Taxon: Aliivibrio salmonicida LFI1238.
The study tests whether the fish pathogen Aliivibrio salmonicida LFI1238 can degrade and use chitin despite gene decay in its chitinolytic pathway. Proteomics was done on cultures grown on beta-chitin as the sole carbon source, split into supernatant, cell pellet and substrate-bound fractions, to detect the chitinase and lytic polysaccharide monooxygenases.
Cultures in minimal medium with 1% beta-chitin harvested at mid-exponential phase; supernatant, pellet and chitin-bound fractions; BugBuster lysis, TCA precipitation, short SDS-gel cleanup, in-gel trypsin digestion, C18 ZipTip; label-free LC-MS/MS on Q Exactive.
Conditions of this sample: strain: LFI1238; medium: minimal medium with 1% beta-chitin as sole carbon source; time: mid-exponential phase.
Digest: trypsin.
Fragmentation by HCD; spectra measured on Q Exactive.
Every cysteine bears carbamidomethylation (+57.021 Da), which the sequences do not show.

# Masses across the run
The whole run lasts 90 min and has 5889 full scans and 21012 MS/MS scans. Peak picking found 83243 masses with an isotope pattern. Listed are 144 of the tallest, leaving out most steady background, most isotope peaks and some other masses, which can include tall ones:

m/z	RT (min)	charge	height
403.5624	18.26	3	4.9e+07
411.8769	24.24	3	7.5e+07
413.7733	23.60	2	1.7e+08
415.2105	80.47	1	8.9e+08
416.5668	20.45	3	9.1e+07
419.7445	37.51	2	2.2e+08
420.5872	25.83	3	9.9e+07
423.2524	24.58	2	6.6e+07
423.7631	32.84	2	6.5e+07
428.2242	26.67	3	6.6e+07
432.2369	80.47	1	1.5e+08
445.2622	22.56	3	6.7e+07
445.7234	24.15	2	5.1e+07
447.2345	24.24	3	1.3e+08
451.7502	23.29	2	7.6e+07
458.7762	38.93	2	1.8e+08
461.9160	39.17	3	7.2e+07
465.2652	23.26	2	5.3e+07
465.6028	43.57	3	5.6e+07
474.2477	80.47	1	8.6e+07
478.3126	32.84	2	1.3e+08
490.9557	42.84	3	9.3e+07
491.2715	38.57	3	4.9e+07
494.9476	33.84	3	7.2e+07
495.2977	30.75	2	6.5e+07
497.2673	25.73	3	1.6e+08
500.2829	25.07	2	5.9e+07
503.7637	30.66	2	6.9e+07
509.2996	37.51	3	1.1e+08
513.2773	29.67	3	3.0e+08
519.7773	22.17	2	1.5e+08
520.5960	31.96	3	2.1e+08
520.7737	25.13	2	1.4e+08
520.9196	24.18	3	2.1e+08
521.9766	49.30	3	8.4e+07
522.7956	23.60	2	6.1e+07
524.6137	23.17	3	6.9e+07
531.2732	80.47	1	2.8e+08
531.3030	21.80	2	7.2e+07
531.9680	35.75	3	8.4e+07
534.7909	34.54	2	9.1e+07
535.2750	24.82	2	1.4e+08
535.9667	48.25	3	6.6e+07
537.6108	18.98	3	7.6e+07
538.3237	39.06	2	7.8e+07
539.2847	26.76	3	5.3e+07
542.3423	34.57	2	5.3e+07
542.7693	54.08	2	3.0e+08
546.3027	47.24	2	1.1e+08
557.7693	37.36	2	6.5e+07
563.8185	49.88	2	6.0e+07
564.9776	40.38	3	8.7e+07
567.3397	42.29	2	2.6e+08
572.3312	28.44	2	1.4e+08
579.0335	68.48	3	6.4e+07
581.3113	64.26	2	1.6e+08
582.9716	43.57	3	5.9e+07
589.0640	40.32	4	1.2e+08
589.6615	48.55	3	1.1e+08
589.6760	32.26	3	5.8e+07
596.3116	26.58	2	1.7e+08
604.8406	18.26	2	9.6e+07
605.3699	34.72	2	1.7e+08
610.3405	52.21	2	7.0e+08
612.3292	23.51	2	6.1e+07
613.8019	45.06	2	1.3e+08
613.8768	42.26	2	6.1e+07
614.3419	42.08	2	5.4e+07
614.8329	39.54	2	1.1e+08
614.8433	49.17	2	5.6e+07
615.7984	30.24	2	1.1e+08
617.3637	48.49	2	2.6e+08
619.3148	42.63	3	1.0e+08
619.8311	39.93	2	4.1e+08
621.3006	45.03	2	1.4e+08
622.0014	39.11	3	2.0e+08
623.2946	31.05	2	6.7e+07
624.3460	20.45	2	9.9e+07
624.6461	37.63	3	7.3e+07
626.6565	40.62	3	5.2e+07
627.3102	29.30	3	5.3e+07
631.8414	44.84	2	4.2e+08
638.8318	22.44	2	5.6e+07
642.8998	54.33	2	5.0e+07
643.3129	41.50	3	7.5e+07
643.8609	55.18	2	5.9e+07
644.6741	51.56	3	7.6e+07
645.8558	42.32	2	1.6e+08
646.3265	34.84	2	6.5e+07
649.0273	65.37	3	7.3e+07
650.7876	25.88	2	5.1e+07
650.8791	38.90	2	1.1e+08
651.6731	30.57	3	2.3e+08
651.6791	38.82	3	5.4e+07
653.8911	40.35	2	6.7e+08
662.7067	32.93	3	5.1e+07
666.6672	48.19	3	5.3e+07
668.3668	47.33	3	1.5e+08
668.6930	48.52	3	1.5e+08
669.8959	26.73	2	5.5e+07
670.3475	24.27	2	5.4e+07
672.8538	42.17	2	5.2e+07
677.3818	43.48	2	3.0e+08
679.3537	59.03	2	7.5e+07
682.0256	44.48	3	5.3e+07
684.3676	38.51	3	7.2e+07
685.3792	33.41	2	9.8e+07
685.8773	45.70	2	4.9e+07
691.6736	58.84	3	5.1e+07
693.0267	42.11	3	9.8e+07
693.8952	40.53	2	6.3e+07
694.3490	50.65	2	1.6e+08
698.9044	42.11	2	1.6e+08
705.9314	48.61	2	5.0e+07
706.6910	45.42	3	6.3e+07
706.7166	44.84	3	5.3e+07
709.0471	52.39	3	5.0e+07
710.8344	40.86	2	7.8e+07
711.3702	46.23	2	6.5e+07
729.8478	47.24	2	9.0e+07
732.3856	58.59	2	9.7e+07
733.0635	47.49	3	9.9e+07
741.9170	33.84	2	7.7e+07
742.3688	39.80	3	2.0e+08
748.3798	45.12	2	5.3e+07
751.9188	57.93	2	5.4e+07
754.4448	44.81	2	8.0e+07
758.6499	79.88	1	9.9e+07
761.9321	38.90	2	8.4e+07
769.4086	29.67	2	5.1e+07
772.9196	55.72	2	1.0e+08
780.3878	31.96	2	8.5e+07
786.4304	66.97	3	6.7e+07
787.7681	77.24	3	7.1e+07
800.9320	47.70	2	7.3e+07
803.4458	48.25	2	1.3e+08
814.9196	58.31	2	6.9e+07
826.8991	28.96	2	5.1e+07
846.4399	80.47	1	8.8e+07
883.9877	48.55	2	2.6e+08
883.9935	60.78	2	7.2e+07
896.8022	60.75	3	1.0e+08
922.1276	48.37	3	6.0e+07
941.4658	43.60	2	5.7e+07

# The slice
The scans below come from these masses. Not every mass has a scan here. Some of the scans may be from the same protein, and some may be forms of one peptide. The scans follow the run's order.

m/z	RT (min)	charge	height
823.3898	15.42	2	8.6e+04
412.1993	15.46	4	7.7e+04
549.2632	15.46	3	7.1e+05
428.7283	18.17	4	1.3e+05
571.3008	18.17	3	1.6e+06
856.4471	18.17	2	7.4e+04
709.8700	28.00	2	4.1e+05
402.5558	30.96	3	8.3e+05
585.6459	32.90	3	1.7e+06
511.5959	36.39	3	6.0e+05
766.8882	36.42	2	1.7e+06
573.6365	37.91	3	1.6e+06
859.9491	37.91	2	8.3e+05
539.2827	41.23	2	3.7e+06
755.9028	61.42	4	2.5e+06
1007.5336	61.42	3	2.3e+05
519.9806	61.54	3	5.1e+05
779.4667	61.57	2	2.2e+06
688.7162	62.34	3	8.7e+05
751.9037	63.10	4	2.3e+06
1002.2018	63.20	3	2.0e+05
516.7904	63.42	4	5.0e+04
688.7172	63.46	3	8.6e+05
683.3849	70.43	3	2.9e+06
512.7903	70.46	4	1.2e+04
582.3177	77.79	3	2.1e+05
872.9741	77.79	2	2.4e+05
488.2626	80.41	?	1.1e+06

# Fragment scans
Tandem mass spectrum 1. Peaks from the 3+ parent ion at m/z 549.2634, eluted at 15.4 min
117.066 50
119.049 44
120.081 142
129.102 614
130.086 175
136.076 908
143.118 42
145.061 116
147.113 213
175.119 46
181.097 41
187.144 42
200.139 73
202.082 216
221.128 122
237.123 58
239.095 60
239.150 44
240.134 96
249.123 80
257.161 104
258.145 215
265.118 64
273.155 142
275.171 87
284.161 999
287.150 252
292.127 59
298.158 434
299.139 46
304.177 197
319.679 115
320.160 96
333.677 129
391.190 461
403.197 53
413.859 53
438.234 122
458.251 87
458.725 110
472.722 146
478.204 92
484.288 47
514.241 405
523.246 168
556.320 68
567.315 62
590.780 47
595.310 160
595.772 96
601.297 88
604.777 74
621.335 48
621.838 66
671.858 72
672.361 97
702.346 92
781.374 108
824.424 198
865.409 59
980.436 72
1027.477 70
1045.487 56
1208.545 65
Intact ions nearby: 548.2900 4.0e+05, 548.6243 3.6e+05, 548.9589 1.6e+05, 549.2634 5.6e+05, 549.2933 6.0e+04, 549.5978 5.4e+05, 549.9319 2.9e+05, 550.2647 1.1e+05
Leading candidate: FRPGHADYTYYQK - confident, 99%
Matched peaks:
m/z 120.081: imm F
m/z 129.102: y1-H2O
m/z 130.086: y1-NH3
m/z 136.076: imm Y
m/z 147.113: y1
m/z 237.123: int. YT-CO
m/z 257.161: y2-H2O
m/z 258.145: y2-NH3
m/z 265.118: int. YT
m/z 275.171: y2
m/z 287.150: b2-NH3
m/z 292.127: int. YQ
m/z 298.158: b5++
m/z 304.177: b2
m/z 333.677: b6++
m/z 391.190: b7++
m/z 438.234: y3
m/z 458.251: b4
m/z 472.722: b8++
m/z 478.204: int. PGHAD
m/z 514.241: b9-H2O++
m/z 523.246: b9++
m/z 567.315: a5
m/z 595.310: b5
m/z 595.772: b10-H2O++
m/z 601.297: y4
m/z 604.777: b10++
m/z 702.346: y5
m/z 781.374: b7
m/z 865.409: y6
m/z 980.436: y7
m/z 1027.477: b9-H2O
m/z 1045.487: b9
m/z 1208.545: b10

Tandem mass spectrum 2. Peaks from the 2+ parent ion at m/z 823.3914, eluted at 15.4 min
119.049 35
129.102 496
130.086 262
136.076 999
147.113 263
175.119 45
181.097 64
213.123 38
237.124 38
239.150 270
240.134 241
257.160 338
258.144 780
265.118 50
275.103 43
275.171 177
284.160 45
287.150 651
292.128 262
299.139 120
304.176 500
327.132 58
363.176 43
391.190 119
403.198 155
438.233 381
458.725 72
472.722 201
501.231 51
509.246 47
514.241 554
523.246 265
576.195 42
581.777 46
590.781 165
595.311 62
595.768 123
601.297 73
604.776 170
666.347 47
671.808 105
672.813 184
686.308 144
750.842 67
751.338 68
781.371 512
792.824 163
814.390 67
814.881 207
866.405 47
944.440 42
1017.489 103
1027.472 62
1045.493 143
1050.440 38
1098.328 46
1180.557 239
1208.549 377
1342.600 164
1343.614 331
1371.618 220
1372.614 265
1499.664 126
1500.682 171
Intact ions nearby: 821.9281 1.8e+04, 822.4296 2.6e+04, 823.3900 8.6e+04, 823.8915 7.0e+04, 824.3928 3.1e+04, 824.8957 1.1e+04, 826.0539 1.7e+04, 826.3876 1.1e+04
Same neutral mass as scan 1, in a different charge state and at about the same time. The peaks in common include that scan's b9, b9++, b10, b10++, y1, y2, y3 and y4.
Leading candidate: FRPGHADYTYYQK - confident, 99%
Matched peaks:
m/z 129.102: y1-H2O
m/z 130.086: y1-NH3
m/z 136.076: imm Y
m/z 147.113: y1
m/z 237.124: int. YT-CO
m/z 257.160: y2-H2O
m/z 258.144: y2-NH3
m/z 265.118: int. YT
m/z 275.171: y2
m/z 287.150: b2-NH3
m/z 292.128: int. YQ
m/z 299.139: int. YY-CO
m/z 304.176: b2
m/z 327.132: int. YY
m/z 363.176: int. PGHA
m/z 391.190: b7++
m/z 438.233: y3
m/z 472.722: b8++
m/z 514.241: b9-H2O++
m/z 523.246: b9++
m/z 595.311: b5
m/z 595.768: b10-H2O++
m/z 601.297: y4
m/z 604.776: b10++
m/z 666.347: b6
m/z 671.808: y11++
m/z 686.308: b11++
m/z 781.371: b7
m/z 814.390: precursor-H2O++
m/z 814.881: precursor-NH3++
m/z 944.440: b8
m/z 1017.489: a9
m/z 1027.472: b9-H2O
m/z 1045.493: b9
m/z 1180.557: a10
m/z 1208.549: b10
m/z 1342.600: y11
m/z 1343.614: a11
m/z 1371.618: b11
m/z 1372.614: b11 iso1
m/z 1499.664: b12

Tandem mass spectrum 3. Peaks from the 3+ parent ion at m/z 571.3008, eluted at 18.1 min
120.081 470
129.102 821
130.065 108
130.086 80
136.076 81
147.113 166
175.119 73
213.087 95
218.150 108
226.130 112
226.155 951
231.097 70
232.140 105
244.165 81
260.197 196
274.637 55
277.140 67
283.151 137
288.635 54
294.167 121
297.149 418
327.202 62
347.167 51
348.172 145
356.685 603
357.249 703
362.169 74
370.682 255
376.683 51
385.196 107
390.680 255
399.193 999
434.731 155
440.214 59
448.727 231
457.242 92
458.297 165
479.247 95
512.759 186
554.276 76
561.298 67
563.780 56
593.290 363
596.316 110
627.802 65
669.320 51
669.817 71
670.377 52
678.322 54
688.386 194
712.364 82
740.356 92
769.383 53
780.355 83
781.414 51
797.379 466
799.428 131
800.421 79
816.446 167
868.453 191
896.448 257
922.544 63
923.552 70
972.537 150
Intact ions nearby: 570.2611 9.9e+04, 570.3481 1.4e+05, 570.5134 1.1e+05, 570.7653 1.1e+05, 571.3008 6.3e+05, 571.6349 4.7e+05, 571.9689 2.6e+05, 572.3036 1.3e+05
Leading candidate: HRGQNFGVQTETPKI - confident, 99%
Matched peaks:
m/z 120.081: imm F
m/z 213.087: int. TE-H2O
m/z 226.155: int. PK
m/z 231.097: int. TE
m/z 260.197: y2
m/z 277.140: b2-NH3
m/z 288.635: b5-NH3++
m/z 294.167: b2
m/z 297.149: b5++
m/z 327.202: int. TPK
m/z 357.249: y3
m/z 362.169: b6-NH3++
m/z 370.682: b6++
m/z 390.680: b7-NH3++
m/z 399.193: b7++
m/z 440.214: b8-NH3++
m/z 448.727: b8++
m/z 458.297: y4
m/z 479.247: b4
m/z 512.759: b9++
m/z 554.276: b10-H2O++
m/z 593.290: b5
m/z 627.802: b11++
m/z 669.320: b12-H2O++
m/z 669.817: b12-NH3++
m/z 670.377: y6-H2O
m/z 678.322: b12++
m/z 688.386: y6
m/z 712.364: a6
m/z 740.356: b6
m/z 769.383: a7
m/z 780.355: b7-NH3
m/z 797.379: b7
m/z 816.446: y7
m/z 868.453: a8
m/z 896.448: b8
m/z 972.537: y9

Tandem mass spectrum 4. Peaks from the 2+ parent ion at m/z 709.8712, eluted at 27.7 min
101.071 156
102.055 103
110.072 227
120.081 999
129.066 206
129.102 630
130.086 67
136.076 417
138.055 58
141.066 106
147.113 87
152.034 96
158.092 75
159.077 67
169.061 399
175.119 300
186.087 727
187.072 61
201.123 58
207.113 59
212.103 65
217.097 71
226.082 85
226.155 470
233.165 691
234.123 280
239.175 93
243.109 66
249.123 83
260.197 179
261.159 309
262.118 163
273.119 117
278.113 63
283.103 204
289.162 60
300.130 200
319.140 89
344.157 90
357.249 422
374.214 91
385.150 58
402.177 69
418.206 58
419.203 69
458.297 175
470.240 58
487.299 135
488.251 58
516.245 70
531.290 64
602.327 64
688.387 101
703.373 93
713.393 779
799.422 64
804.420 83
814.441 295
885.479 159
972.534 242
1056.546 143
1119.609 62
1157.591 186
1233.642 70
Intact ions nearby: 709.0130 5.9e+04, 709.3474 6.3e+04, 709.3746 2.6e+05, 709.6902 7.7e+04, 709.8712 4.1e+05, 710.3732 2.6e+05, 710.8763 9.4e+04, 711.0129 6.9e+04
Against scan 3, this peptide measures about 293.15 Da lighter. The peaks in common include that scan's y2, y3, y4, y6 and y9. Moved by the same mass: scan 3's b5 to 300.130 (b3 here).
Leading candidate: GQNFGVQTETPKI - confident, 99%
Matched peaks:
m/z 101.071: imm Q
m/z 102.055: imm E
m/z 120.081: imm F
m/z 158.092: a2
m/z 169.061: b2-NH3
m/z 186.087: b2
m/z 260.197: y2
m/z 283.103: b3-NH3
m/z 300.130: b3
m/z 319.140: int. NFG
m/z 357.249: y3
m/z 418.206: int. NFGV
m/z 458.297: y4
m/z 688.387: y6
m/z 799.422: y7-NH3
m/z 972.534: y9
m/z 1119.609: y10
m/z 1233.642: y11
Likely co-fragmented peptide: LFTGNATPELAQR [z=2] - y1 175.119, b2 261.159, y3 374.214, y4 487.299, y6 713.393, y7 814.441, y8 885.479, y10 1056.546, y11 1157.591

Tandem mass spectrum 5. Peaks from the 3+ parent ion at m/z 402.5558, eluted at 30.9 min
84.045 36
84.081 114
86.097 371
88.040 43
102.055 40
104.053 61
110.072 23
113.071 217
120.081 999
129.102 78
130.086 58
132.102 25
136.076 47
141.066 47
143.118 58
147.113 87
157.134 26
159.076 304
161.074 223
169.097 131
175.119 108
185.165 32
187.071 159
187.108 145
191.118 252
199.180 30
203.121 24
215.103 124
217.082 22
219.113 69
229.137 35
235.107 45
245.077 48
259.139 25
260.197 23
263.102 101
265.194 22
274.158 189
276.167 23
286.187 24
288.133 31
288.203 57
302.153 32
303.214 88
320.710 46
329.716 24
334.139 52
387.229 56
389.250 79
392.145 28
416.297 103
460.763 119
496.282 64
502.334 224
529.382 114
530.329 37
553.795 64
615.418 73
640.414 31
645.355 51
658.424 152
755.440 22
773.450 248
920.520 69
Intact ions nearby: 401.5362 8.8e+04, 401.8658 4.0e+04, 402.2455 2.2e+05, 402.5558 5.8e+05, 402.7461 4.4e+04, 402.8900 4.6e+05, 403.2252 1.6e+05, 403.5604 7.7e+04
Leading candidate: VDAFDELIRK - confident, 99%
Matched peaks:
m/z 84.045: imm E-H2O
m/z 84.081: imm K-NH3
m/z 86.097: imm L/I
m/z 88.040: imm D
m/z 102.055: imm E
m/z 120.081: imm F
m/z 129.102: y1-H2O
m/z 130.086: y1-NH3
m/z 147.113: y1
m/z 159.076: int. DA-CO
m/z 187.071: int. DA
m/z 187.108: a2
m/z 191.118: int. AF-CO
m/z 215.103: b2
m/z 217.082: int. DE-CO
m/z 219.113: int. AF
m/z 235.107: int. FD-CO
m/z 245.077: int. DE
m/z 263.102: int. FD
m/z 265.194: y4++
m/z 286.187: y2-NH3
m/z 303.214: y2
m/z 320.710: y5-H2O++
m/z 329.716: y5++
m/z 334.139: int. DAF
m/z 387.229: y6++
m/z 392.145: int. FDE
m/z 416.297: y3
m/z 460.763: y7++
m/z 496.282: y8++
m/z 529.382: y4
m/z 553.795: y9++
m/z 640.414: y5-H2O
m/z 658.424: y5
m/z 755.440: y6-H2O
m/z 773.450: y6
m/z 920.520: y7

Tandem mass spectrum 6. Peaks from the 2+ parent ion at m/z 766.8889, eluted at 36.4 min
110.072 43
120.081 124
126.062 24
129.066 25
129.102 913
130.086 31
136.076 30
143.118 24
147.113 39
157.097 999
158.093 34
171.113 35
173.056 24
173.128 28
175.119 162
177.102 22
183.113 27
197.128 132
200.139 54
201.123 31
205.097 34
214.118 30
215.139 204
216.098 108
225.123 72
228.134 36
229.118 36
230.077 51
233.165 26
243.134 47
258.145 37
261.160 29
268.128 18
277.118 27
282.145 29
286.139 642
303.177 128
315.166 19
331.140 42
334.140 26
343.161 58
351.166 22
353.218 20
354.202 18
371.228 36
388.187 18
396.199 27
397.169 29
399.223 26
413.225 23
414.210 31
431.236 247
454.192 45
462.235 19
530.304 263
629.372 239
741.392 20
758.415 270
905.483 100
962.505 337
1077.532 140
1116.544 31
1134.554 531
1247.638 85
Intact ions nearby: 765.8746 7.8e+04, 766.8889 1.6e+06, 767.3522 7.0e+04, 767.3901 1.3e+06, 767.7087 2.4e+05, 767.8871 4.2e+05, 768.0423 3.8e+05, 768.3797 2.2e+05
Leading candidate: GVEIGDGFEVVQQR - confident, 99%
Matched peaks:
m/z 120.081: imm F
m/z 129.102: a2
m/z 143.118: int. IG-CO
m/z 157.097: b2
m/z 158.093: y1-NH3
m/z 171.113: int. IG
m/z 173.056: int. GD
m/z 175.119: y1
m/z 177.102: int. GF-CO
m/z 200.139: int. VQ-CO
m/z 201.123: int. VE-CO
m/z 205.097: int. GF
m/z 215.139: int. EI-CO
m/z 225.123: int. EI-H2O
m/z 228.134: int. VQ
m/z 229.118: int. VE
m/z 230.077: int. GDG
m/z 243.134: int. EI
m/z 258.145: a3
m/z 268.128: b3-H2O
m/z 277.118: int. FE
m/z 286.139: b3
m/z 303.177: y2
m/z 334.140: int. GFE
m/z 343.161: int. IGDG
m/z 371.228: a4
m/z 399.223: b4
m/z 413.225: y3-H2O
m/z 414.210: y3-NH3
m/z 431.236: y3
m/z 530.304: y4
m/z 629.372: y5
m/z 741.392: y6-NH3
m/z 758.415: y6
m/z 905.483: y7
m/z 962.505: y8
m/z 1077.532: y9
m/z 1116.544: y10-H2O
m/z 1134.554: y10
m/z 1247.638: y11

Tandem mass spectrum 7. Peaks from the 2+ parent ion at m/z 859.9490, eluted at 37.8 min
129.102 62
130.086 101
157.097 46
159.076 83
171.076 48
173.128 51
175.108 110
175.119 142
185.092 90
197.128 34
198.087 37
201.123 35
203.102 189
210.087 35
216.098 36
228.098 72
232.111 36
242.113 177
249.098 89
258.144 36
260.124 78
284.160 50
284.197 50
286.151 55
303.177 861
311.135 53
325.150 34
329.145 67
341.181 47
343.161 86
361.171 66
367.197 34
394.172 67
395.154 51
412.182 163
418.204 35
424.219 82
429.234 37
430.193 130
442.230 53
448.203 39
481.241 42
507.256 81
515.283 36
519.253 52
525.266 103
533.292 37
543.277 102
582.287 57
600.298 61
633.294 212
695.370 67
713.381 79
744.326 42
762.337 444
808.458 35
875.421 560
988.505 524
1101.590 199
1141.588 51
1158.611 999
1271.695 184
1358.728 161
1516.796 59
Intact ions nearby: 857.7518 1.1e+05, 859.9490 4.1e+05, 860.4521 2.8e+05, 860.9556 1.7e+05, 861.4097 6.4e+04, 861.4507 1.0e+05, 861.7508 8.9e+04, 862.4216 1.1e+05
Leading candidate: TTGTSIGLLIENTDQR - confident, 99%
Matched peaks:
m/z 159.076: int. TG
m/z 173.128: int. SI-CO
m/z 175.108: a2
m/z 175.119: y1
m/z 185.092: b2-H2O
m/z 198.087: int. NT-H2O
m/z 201.123: int. SI
m/z 203.102: b2
m/z 216.098: int. NT
m/z 242.113: b3-H2O
m/z 258.144: int. SIG
m/z 260.124: b3
m/z 284.197: int. IGL
m/z 286.151: y2-NH3
m/z 303.177: y2
m/z 343.161: b4-H2O
m/z 361.171: b4
m/z 418.204: y3
m/z 430.193: b5-H2O
m/z 448.203: b5
m/z 519.253: y4
m/z 543.277: b6-H2O
m/z 600.298: b7-H2O
m/z 633.294: y5
m/z 713.381: b8-H2O
m/z 744.326: y6-H2O
m/z 762.337: y6
m/z 875.421: y7
m/z 988.505: y8
m/z 1101.590: y9
m/z 1141.588: y10-NH3
m/z 1158.611: y10
m/z 1271.695: y11
m/z 1358.728: y12
m/z 1516.796: y14

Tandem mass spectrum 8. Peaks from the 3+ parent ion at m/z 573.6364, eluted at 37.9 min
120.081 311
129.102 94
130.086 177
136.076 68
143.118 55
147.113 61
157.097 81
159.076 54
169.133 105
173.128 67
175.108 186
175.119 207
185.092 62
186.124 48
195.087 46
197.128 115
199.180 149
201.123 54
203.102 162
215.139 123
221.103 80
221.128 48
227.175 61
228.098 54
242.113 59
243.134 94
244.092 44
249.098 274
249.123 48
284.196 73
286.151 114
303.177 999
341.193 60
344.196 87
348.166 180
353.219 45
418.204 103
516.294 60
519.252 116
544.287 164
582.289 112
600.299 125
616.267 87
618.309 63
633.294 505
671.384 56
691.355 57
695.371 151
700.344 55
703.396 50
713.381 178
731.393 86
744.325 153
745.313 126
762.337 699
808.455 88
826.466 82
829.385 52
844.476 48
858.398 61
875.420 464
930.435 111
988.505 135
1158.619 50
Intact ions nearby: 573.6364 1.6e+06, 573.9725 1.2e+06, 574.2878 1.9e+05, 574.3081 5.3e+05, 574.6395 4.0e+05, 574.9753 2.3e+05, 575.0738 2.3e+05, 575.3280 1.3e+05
The same neutral mass as scan 7, in a different charge state and at about the same time. Shared peaks include that scan's y2, y3, y4, y5, y6, y7, y8 and y10.
Leading candidate: TTGTSIGLLIENTDQR - confident, 99%
Matched peaks:
m/z 159.076: int. TG
m/z 173.128: int. SI-CO
m/z 175.108: a2
m/z 175.119: y1
m/z 185.092: b2-H2O
m/z 199.180: int. LL-CO
m/z 201.123: int. SI
m/z 203.102: b2
m/z 215.139: int. IE-CO
m/z 227.175: int. LL
m/z 242.113: b3-H2O
m/z 243.134: int. IE
m/z 244.092: int. EN
m/z 284.196: int. IGL
m/z 286.151: y2-NH3
m/z 303.177: y2
m/z 418.204: y3
m/z 519.252: y4
m/z 600.299: b7-H2O
m/z 616.267: y5-NH3
m/z 618.309: b7
m/z 633.294: y5
m/z 703.396: a8
m/z 713.381: b8-H2O
m/z 731.393: b8
m/z 744.325: y6-H2O
m/z 745.313: y6-NH3
m/z 762.337: y6
m/z 826.466: b9-H2O
m/z 844.476: b9
m/z 858.398: y7-NH3
m/z 875.420: y7
m/z 988.505: y8
m/z 1158.619: y10

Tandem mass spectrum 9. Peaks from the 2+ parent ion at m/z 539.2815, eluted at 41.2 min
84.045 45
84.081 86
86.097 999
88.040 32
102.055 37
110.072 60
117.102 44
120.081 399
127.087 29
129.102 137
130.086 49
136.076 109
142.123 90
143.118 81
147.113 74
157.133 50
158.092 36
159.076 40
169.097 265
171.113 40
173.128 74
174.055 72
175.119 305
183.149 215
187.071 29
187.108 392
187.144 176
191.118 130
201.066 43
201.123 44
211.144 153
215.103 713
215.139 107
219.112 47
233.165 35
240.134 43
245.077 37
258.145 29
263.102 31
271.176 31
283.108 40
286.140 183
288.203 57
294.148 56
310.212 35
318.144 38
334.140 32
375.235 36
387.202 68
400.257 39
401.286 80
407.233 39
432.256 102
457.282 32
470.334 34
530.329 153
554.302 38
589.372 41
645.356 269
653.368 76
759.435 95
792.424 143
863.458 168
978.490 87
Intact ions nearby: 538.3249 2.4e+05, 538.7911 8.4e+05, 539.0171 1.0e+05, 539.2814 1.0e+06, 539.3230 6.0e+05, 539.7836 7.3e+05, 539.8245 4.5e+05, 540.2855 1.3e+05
Relative to scan 5, this peptide measures about 128.10 Da lighter. Shared peaks include that scan's b2. Moved by the same mass: that scan's y2 to 175.119 (y1 here), y3 to 288.203 (y2 here), y4 to 401.286 (y3 here), y5 to 530.329 (y4 here), y6 to 645.356 (y5 here).
Leading candidate: VDAFDELIR - confident, 99%
Matched peaks:
m/z 84.045: imm E-H2O
m/z 86.097: imm L/I
m/z 88.040: imm D
m/z 102.055: imm E
m/z 120.081: imm F
m/z 158.092: y1-NH3
m/z 159.076: int. DA-CO
m/z 175.119: y1
m/z 187.071: int. DA
m/z 187.108: a2
m/z 191.118: int. AF-CO
m/z 215.103: b2
m/z 219.112: int. AF
m/z 245.077: int. DE
m/z 258.145: a3
m/z 263.102: int. FD
m/z 271.176: y2-NH3
m/z 286.140: b3
m/z 288.203: y2
m/z 334.140: int. DAF
m/z 401.286: y3
m/z 530.329: y4
m/z 645.356: y5
m/z 792.424: y6
m/z 863.458: y7
m/z 978.490: y8

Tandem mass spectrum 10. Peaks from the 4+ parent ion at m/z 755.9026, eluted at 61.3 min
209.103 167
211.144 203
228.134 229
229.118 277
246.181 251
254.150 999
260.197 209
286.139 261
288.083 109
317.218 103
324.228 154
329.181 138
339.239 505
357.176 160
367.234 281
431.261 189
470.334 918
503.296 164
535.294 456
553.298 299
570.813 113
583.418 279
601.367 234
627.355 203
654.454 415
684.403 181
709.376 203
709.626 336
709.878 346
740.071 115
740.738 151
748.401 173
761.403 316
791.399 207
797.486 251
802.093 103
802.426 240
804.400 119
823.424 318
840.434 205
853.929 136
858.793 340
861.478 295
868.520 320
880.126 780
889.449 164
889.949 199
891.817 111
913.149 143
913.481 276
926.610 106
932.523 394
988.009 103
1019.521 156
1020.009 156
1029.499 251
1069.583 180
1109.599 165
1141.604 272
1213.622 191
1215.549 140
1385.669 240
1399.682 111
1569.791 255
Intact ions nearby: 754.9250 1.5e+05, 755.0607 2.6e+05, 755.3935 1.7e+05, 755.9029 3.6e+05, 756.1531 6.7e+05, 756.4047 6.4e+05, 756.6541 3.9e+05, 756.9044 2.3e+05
Leading candidate: SVPVGLGEPVFDRLDADIAHALM(+15.99)GINAVK - confident, 99%
Matched peaks:
m/z 228.134: int. GLG
m/z 246.181: y2
m/z 254.150: int. PVG
m/z 317.218: y3
m/z 357.176: int. GLGE
m/z 367.234: int. PVGL
m/z 431.261: y4
m/z 503.296: y10-CH4SO++
m/z 535.294: y10++
m/z 553.298: int. PVGLGE
m/z 570.813: y11++
m/z 601.367: y6
m/z 627.355: y12++
m/z 684.403: y7-CH4SO
m/z 709.376: y27++++
m/z 709.626: y27++++ iso1
m/z 709.878: y27++++ iso2
m/z 748.401: y7
m/z 761.403: y21+++
m/z 797.486: y8-CH4SO
m/z 823.424: y23+++
m/z 861.478: y8
m/z 868.520: y9-CH4SO
m/z 880.126: y25+++
m/z 913.149: y26+++
m/z 913.481: y26+++ iso1
m/z 932.523: y9
m/z 1069.583: y10
m/z 1109.599: y21-CH4SO++
m/z 1141.604: y21++

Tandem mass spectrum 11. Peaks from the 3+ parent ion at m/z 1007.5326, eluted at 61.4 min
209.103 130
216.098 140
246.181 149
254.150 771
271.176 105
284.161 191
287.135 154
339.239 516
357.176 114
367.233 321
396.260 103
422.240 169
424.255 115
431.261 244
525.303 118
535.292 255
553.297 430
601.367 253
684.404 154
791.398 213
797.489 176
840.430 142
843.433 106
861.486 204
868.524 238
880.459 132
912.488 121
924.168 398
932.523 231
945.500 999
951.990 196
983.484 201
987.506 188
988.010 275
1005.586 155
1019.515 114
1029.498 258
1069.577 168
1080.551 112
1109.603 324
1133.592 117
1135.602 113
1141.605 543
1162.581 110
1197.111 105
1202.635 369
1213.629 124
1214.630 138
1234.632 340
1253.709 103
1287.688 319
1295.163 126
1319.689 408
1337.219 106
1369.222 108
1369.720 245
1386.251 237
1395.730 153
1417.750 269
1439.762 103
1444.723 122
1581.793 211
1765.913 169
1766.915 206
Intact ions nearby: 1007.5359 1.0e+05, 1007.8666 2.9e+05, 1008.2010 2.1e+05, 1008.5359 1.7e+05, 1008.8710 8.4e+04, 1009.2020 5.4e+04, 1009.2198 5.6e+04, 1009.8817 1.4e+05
The same neutral mass as scan 10, at another charge and at about the same time. Recurring here: that scan's y2, y4, y6, y8, y9, y10, y10++ and y21++.
Leading candidate: SVPVGLGEPVFDRLDADIAHALM(+15.99)GINAVK - confident, 99%
Matched peaks:
m/z 246.181: y2
m/z 254.150: int. PVG
m/z 284.161: b3
m/z 357.176: int. GLGE
m/z 367.233: int. PVGL
m/z 422.240: b5-H2O
m/z 424.255: int. PVGLG
m/z 431.261: y4
m/z 535.292: y10++
m/z 553.297: int. PVGLGE
m/z 601.367: y6
m/z 684.404: y7-CH4SO
m/z 797.489: y8-CH4SO
m/z 861.486: y8
m/z 868.524: y9-CH4SO
m/z 912.488: y17++
m/z 932.523: y9
m/z 945.500: y27+++
m/z 1005.586: y10-CH4SO
m/z 1069.577: y10
m/z 1080.551: b21++
m/z 1109.603: y21-CH4SO++
m/z 1141.605: y21++
m/z 1197.111: y22-H2O++
m/z 1202.635: y23-CH4SO++
m/z 1234.632: y23++
m/z 1253.709: y12
m/z 1287.688: y25-CH4SO++
m/z 1319.689: y25++
m/z 1337.219: y26-CH4SO++
m/z 1369.222: y26++
m/z 1369.720: y26++ iso1
m/z 1417.750: y27++
m/z 1439.762: y14

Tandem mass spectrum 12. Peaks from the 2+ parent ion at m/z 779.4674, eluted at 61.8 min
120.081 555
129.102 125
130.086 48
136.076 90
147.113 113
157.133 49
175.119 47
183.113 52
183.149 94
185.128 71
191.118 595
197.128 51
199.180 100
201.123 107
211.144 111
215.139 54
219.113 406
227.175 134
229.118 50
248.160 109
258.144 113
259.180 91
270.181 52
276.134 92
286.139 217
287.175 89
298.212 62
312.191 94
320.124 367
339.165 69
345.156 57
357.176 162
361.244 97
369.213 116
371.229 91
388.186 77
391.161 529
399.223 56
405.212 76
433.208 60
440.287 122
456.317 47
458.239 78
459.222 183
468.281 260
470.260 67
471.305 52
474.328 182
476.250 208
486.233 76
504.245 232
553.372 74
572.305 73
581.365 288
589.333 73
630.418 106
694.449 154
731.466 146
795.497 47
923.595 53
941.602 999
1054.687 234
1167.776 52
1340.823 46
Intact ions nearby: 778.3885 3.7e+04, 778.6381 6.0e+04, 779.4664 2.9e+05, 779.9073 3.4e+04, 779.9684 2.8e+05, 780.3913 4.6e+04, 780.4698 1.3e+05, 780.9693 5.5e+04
Leading candidate: AFGDILPLTGVILTK - confident, 99%
Matched peaks:
m/z 120.081: imm F
m/z 129.102: y1-H2O
m/z 130.086: y1-NH3
m/z 147.113: y1
m/z 183.149: int. LP-CO
m/z 191.118: a2
m/z 197.128: int. LT-H2O
m/z 199.180: int. IL-CO
m/z 201.123: int. DI-CO
m/z 211.144: int. LP
m/z 215.139: int. LT
m/z 219.113: b2
m/z 227.175: int. IL
m/z 229.118: int. DI
m/z 248.160: y2
m/z 258.144: int. TGV
m/z 270.181: int. GVI
m/z 276.134: b3
m/z 286.139: int. GDI
m/z 312.191: int. PLT
m/z 320.124: int. FGD
m/z 361.244: y3
m/z 369.213: int. PLTG
m/z 371.229: int. LTGV
m/z 391.161: b4
m/z 399.223: int. GDIL
m/z 433.208: int. FGDI
m/z 456.317: y4-H2O
m/z 468.281: int. PLTGV
m/z 471.305: y9++
m/z 474.328: y4
m/z 476.250: a5
m/z 486.233: b5-H2O
m/z 504.245: b5
m/z 581.365: int. PLTGVI
m/z 630.418: y6
m/z 731.466: y7
m/z 923.595: y9-H2O
m/z 941.602: y9
m/z 1054.687: y10
m/z 1167.776: y11

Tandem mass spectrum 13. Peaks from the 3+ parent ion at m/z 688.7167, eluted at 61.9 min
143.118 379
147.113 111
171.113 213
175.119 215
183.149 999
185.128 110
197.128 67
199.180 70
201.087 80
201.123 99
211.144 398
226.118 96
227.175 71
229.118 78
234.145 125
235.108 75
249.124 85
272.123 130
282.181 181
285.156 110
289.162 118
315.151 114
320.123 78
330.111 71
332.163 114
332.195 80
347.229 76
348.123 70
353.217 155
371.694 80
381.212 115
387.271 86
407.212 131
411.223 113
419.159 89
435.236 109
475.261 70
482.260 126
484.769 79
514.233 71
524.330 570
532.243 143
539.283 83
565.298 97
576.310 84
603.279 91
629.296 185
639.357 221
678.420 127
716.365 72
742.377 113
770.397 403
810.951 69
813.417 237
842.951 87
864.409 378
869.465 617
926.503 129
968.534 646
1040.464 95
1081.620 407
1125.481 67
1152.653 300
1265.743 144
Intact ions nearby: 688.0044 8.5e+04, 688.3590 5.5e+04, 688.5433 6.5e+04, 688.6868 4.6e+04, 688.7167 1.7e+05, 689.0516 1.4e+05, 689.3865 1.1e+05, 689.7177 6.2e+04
Leading candidate: AVPIAEAM(+15.99)LAIVVMDHLVR - confident, 99%
Matched peaks:
m/z 143.118: a2
m/z 171.113: b2
m/z 175.119: y1
m/z 272.123: int. AEA
m/z 282.181: int. PIA
m/z 330.111: int. EAM(+15.99)-H2O
m/z 332.163: int. AM(+15.99)L
m/z 348.123: int. EAM(+15.99)
m/z 387.271: y3
m/z 411.223: int. PIAE
m/z 419.159: int. AEAM(+15.99)
m/z 435.236: y7++
m/z 482.260: int. PIAEA
m/z 484.769: y8++
m/z 524.330: y4
m/z 629.296: int. PIAEAM(+15.99)
m/z 639.357: y5
m/z 770.397: y6
m/z 869.465: y7
m/z 968.534: y8
m/z 1081.620: y9
m/z 1152.653: y10
m/z 1265.743: y11
Likely co-fragmented peptide: GDFITFNLLDSDFTTAQR [z=3] - b3 320.123, y4 475.261, y5 576.310, y9 1040.464

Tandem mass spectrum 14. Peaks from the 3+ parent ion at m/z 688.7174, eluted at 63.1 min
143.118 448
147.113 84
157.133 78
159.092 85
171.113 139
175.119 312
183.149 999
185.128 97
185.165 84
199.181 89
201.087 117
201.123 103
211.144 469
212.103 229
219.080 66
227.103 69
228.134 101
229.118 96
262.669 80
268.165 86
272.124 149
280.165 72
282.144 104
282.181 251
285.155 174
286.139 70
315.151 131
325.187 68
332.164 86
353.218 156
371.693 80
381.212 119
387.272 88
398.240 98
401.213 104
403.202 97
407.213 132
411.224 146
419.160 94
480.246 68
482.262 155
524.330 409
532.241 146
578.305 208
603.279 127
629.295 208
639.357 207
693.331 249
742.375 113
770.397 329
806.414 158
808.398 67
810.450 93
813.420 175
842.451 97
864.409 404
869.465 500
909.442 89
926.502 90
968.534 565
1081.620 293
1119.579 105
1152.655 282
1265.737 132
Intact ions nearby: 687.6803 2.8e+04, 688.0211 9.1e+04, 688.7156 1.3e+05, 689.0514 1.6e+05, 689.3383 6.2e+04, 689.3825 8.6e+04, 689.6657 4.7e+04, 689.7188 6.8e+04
The same precursor as scan 13. Shared peaks include scan 13's y4, y5, y6, y7, y8, y9, y10 and y11.
Leading candidate: AVPIAEAM(+15.99)LAIVVMDHLVR - confident, 99%
Matched peaks:
m/z 143.118: a2
m/z 171.113: b2
m/z 175.119: y1
m/z 262.669: y4++
m/z 268.165: b3
m/z 272.124: int. AEA
m/z 282.181: int. PIA
m/z 332.164: int. AM(+15.99)L
m/z 387.272: y3
m/z 403.202: int. AM(+15.99)LA
m/z 411.224: int. PIAE
m/z 419.160: int. AEAM(+15.99)
m/z 482.262: int. PIAEA
m/z 524.330: y4
m/z 629.295: int. PIAEAM(+15.99)
m/z 639.357: y5
m/z 770.397: y6
m/z 810.450: y15-CH4SO++
m/z 842.451: y15++
m/z 869.465: y7
m/z 968.534: y8
m/z 1081.620: y9
m/z 1152.655: y10
m/z 1265.737: y11

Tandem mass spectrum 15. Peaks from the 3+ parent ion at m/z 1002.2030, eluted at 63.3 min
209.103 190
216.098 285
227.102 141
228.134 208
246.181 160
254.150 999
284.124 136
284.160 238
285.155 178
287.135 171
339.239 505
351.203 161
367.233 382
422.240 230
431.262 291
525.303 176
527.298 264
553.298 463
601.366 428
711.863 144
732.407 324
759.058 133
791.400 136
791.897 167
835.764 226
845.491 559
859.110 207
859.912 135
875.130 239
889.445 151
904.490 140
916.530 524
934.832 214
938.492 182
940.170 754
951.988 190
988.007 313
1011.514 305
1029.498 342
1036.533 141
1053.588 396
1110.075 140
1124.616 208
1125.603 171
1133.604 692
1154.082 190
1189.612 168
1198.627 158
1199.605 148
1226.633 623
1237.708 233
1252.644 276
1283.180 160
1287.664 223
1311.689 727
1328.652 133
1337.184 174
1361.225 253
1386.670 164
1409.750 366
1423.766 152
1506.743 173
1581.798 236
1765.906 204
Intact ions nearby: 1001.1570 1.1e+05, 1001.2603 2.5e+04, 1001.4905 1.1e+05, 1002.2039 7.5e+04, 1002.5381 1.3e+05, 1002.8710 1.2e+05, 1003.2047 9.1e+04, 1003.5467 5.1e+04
Relative to scan 11, this peptide measures about 15.99 Da lighter. Shared peaks include scan 11's b3, y2, y4 and y6. Moved by the same mass, divided by the ion's charge: that scan's y8 to 845.491, y9 to 916.530, y10 to 1053.588, y10++ to 527.298, y12 to 1237.708.
Leading candidate: SVPVGLGEPVFDRLDADIAHALMGINAVK - confident, 99%
Matched peaks:
m/z 209.103: int. AH
m/z 227.102: int. EP
m/z 228.134: int. IN
m/z 246.181: y2
m/z 254.150: int. PVG
m/z 284.124: int. GEP
m/z 284.160: b3
m/z 285.155: int. GIN
m/z 367.233: int. PVGL
m/z 422.240: b5-H2O
m/z 431.262: y4
m/z 527.298: y10++
m/z 553.298: int. PVGLGE
m/z 601.366: y6
m/z 732.407: y7
m/z 845.491: y8
m/z 904.490: y17++
m/z 916.530: y9
m/z 940.170: y27+++
m/z 1036.533: b20-NH3++
m/z 1053.588: y10
m/z 1124.616: y11
m/z 1133.604: y21++
m/z 1189.612: y22-NH3++
m/z 1226.633: y23++
m/z 1237.708: y12
m/z 1283.180: y24++
m/z 1287.664: b25++
m/z 1311.689: y25++
m/z 1361.225: y26++
m/z 1409.750: y27++
m/z 1423.766: y14

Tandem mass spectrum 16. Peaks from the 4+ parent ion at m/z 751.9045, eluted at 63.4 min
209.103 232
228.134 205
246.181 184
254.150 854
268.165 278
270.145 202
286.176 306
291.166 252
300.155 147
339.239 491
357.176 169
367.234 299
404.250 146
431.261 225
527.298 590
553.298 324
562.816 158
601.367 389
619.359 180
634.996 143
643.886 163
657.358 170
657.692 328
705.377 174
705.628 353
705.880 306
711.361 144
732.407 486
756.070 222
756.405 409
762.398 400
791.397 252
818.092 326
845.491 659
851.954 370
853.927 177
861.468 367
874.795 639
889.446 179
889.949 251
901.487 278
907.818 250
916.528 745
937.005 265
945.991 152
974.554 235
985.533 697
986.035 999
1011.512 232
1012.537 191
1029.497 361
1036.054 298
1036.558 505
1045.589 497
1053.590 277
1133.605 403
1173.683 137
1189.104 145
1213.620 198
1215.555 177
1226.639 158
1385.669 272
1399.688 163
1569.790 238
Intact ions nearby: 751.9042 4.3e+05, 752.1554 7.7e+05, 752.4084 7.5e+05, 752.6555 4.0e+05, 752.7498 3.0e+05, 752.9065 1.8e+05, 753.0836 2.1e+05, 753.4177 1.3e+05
Same neutral mass as scan 15, in a different charge state and at about the same time. The peaks in common include that scan's y6, y7, y8, y9, y10, y10++, y21++ and y23++.
Leading candidate: SVPVGLGEPVFDRLDADIAHALMGINAVK - probable, 90%
Matched peaks:
m/z 228.134: int. GLG
m/z 246.181: y2
m/z 254.150: int. PVG
m/z 300.155: int. LGE
m/z 357.176: int. GLGE
m/z 367.234: int. PVGL
m/z 431.261: y4
m/z 527.298: y10++
m/z 553.298: int. PVGLGE
m/z 562.816: y11++
m/z 601.367: y6
m/z 619.359: y12++
m/z 705.377: y27++++
m/z 705.628: y27++++ iso1
m/z 705.880: y27++++ iso2
m/z 732.407: y7
m/z 756.070: y21+++
m/z 756.405: y21+++ iso1
m/z 818.092: y23+++
m/z 845.491: y8
m/z 874.795: y25+++
m/z 907.818: y26+++
m/z 916.528: y9
m/z 1036.558: y10-NH3
m/z 1053.590: y10
m/z 1133.605: y21++
m/z 1226.639: y23++

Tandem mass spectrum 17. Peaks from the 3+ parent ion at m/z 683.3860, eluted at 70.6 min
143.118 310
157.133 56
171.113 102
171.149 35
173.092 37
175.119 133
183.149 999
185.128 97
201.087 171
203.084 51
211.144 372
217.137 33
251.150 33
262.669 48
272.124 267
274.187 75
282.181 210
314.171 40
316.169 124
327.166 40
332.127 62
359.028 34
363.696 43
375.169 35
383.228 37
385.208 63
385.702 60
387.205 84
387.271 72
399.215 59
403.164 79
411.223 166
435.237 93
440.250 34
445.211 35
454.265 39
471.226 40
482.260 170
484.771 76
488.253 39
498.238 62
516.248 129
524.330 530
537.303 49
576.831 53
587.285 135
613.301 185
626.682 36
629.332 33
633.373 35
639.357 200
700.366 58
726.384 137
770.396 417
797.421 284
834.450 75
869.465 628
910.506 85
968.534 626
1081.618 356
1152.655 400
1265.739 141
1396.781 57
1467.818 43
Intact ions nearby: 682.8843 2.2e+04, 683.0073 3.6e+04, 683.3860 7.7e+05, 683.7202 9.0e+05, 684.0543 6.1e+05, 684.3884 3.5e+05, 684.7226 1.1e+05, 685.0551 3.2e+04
Relative to scan 13, this peptide measures about 15.99 Da lighter. Shared peaks include scan 13's y6, y7, y7++, y8, y8++, y9, y10 and y11.
Leading candidate: AVPIAEAMLAIVVMDHLVR - confident, 99%
Matched peaks:
m/z 143.118: a2
m/z 157.133: int. IA-CO
m/z 171.113: b2
m/z 173.092: int. AE-CO
m/z 175.119: y1
m/z 183.149: int. PI-CO
m/z 185.128: int. IA
m/z 201.087: int. AE
m/z 203.084: int. AM
m/z 211.144: int. PI
m/z 251.150: int. HL
m/z 262.669: y4++
m/z 272.124: int. AEA
m/z 274.187: y2
m/z 282.181: int. PIA
m/z 314.171: int. IAE
m/z 316.169: int. AML
m/z 332.127: int. EAM
m/z 385.208: int. IAEA
m/z 385.702: y6++
m/z 387.205: int. AMLA
m/z 387.271: y3
m/z 403.164: int. AEAM
m/z 411.223: int. PIAE
m/z 435.237: y7++
m/z 445.211: int. EAML
m/z 482.260: int. PIAEA
m/z 484.771: y8++
m/z 524.330: y4
m/z 576.831: y10++
m/z 613.301: int. PIAEAM
m/z 626.682: y17+++
m/z 633.373: y11++
m/z 639.357: y5
m/z 770.396: y6
m/z 834.450: y15++
m/z 869.465: y7
m/z 968.534: y8
m/z 1081.618: y9
m/z 1152.655: y10
m/z 1265.739: y11
m/z 1396.781: y12
m/z 1467.818: y13

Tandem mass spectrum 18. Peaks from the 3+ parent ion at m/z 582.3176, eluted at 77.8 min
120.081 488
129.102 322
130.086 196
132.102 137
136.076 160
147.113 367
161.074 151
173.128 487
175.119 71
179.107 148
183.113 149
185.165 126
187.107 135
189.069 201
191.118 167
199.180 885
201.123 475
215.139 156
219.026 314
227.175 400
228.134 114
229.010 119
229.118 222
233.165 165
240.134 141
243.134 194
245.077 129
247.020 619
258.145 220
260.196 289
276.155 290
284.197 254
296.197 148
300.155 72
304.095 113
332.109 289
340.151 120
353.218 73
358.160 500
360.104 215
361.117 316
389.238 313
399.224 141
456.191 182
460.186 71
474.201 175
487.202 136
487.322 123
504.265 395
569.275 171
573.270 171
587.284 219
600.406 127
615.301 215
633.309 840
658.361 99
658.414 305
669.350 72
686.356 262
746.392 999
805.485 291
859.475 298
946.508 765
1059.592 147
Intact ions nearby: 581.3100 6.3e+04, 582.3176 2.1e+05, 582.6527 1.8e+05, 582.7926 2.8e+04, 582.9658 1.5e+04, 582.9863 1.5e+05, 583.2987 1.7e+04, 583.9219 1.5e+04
Leading candidate: ILGMGDVLSLIEDLEK - confident, 99%
Matched peaks:
m/z 129.102: y1-H2O
m/z 130.086: y1-NH3
m/z 147.113: y1
m/z 161.074: int. GM-CO
m/z 173.128: int. LS-CO
m/z 183.113: int. LS-H2O
m/z 189.069: int. GM
m/z 199.180: a2
m/z 201.123: int. LS
m/z 215.139: int. IE-CO
m/z 227.175: b2
m/z 229.118: int. DL
m/z 243.134: int. IE
m/z 245.077: int. ED
m/z 258.145: y2-H2O
m/z 276.155: y2
m/z 284.197: b3
m/z 304.095: int. MGD
m/z 340.151: int. IED-H2O
m/z 358.160: int. IED
m/z 361.117: int. GMGD
m/z 389.238: y3
m/z 487.202: int. EDLE
m/z 504.265: y4
m/z 569.275: b6-H2O
m/z 587.284: b6
m/z 615.301: y5-H2O
m/z 633.309: y5
m/z 658.361: a7
m/z 686.356: b7
m/z 746.392: y6
m/z 859.475: y7
m/z 946.508: y8
m/z 1059.592: y9

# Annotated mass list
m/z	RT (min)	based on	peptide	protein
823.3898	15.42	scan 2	FRPGHADYTYYQK	aroC
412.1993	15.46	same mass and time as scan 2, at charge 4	FRPGHADYTYYQK	aroC
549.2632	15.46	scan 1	FRPGHADYTYYQK	aroC
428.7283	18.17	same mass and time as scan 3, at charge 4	HRGQNFGVQTETPKI	aroC
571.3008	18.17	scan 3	HRGQNFGVQTETPKI	aroC
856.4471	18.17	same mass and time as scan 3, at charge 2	HRGQNFGVQTETPKI	aroC
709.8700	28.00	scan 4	GQNFGVQTETPKI	aroC
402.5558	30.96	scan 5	VDAFDELIRK	aroC
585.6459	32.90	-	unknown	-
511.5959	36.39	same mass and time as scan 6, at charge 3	GVEIGDGFEVVQQR	aroC
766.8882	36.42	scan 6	GVEIGDGFEVVQQR	aroC
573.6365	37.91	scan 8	TTGTSIGLLIENTDQR	aroC
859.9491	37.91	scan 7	TTGTSIGLLIENTDQR	aroC
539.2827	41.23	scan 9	VDAFDELIR	aroC
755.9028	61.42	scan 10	SVPVGLGEPVFDRLDADIAHALM(+15.99)GINAVK	aroC
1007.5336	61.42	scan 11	SVPVGLGEPVFDRLDADIAHALM(+15.99)GINAVK	aroC
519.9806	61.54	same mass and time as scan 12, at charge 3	AFGDILPLTGVILTK	ffh
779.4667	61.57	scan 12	AFGDILPLTGVILTK	ffh
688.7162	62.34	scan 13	AVPIAEAM(+15.99)LAIVVMDHLVR	aroC
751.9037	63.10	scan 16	SVPVGLGEPVFDRLDADIAHALMGINAVK	aroC
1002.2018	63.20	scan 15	SVPVGLGEPVFDRLDADIAHALMGINAVK	aroC
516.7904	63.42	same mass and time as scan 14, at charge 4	AVPIAEAM(+15.99)LAIVVMDHLVR	aroC
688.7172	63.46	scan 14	AVPIAEAM(+15.99)LAIVVMDHLVR	aroC
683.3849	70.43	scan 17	AVPIAEAMLAIVVMDHLVR	aroC
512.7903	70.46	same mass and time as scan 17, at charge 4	AVPIAEAMLAIVVMDHLVR	aroC
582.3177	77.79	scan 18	ILGMGDVLSLIEDLEK	ffh
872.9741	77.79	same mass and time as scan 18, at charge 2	ILGMGDVLSLIEDLEK	ffh
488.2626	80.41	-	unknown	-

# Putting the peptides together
- Scans 1, 2, 3, 4, 5, 6, 7, 8, 9, 10, 11, 13, 14, 15, 16 and 17: 9 peptides of Chorismate synthase (aroC, B6EII3). These scans cover residues 76-91, 102-114, 186-195, 213-255 and 328-361 of its 361 residues.
- Scans 12 and 18: 2 peptides of Signal recognition particle protein (ffh, B6EGB8). These scans cover residues 235-249 and 294-309 of its 461 residues.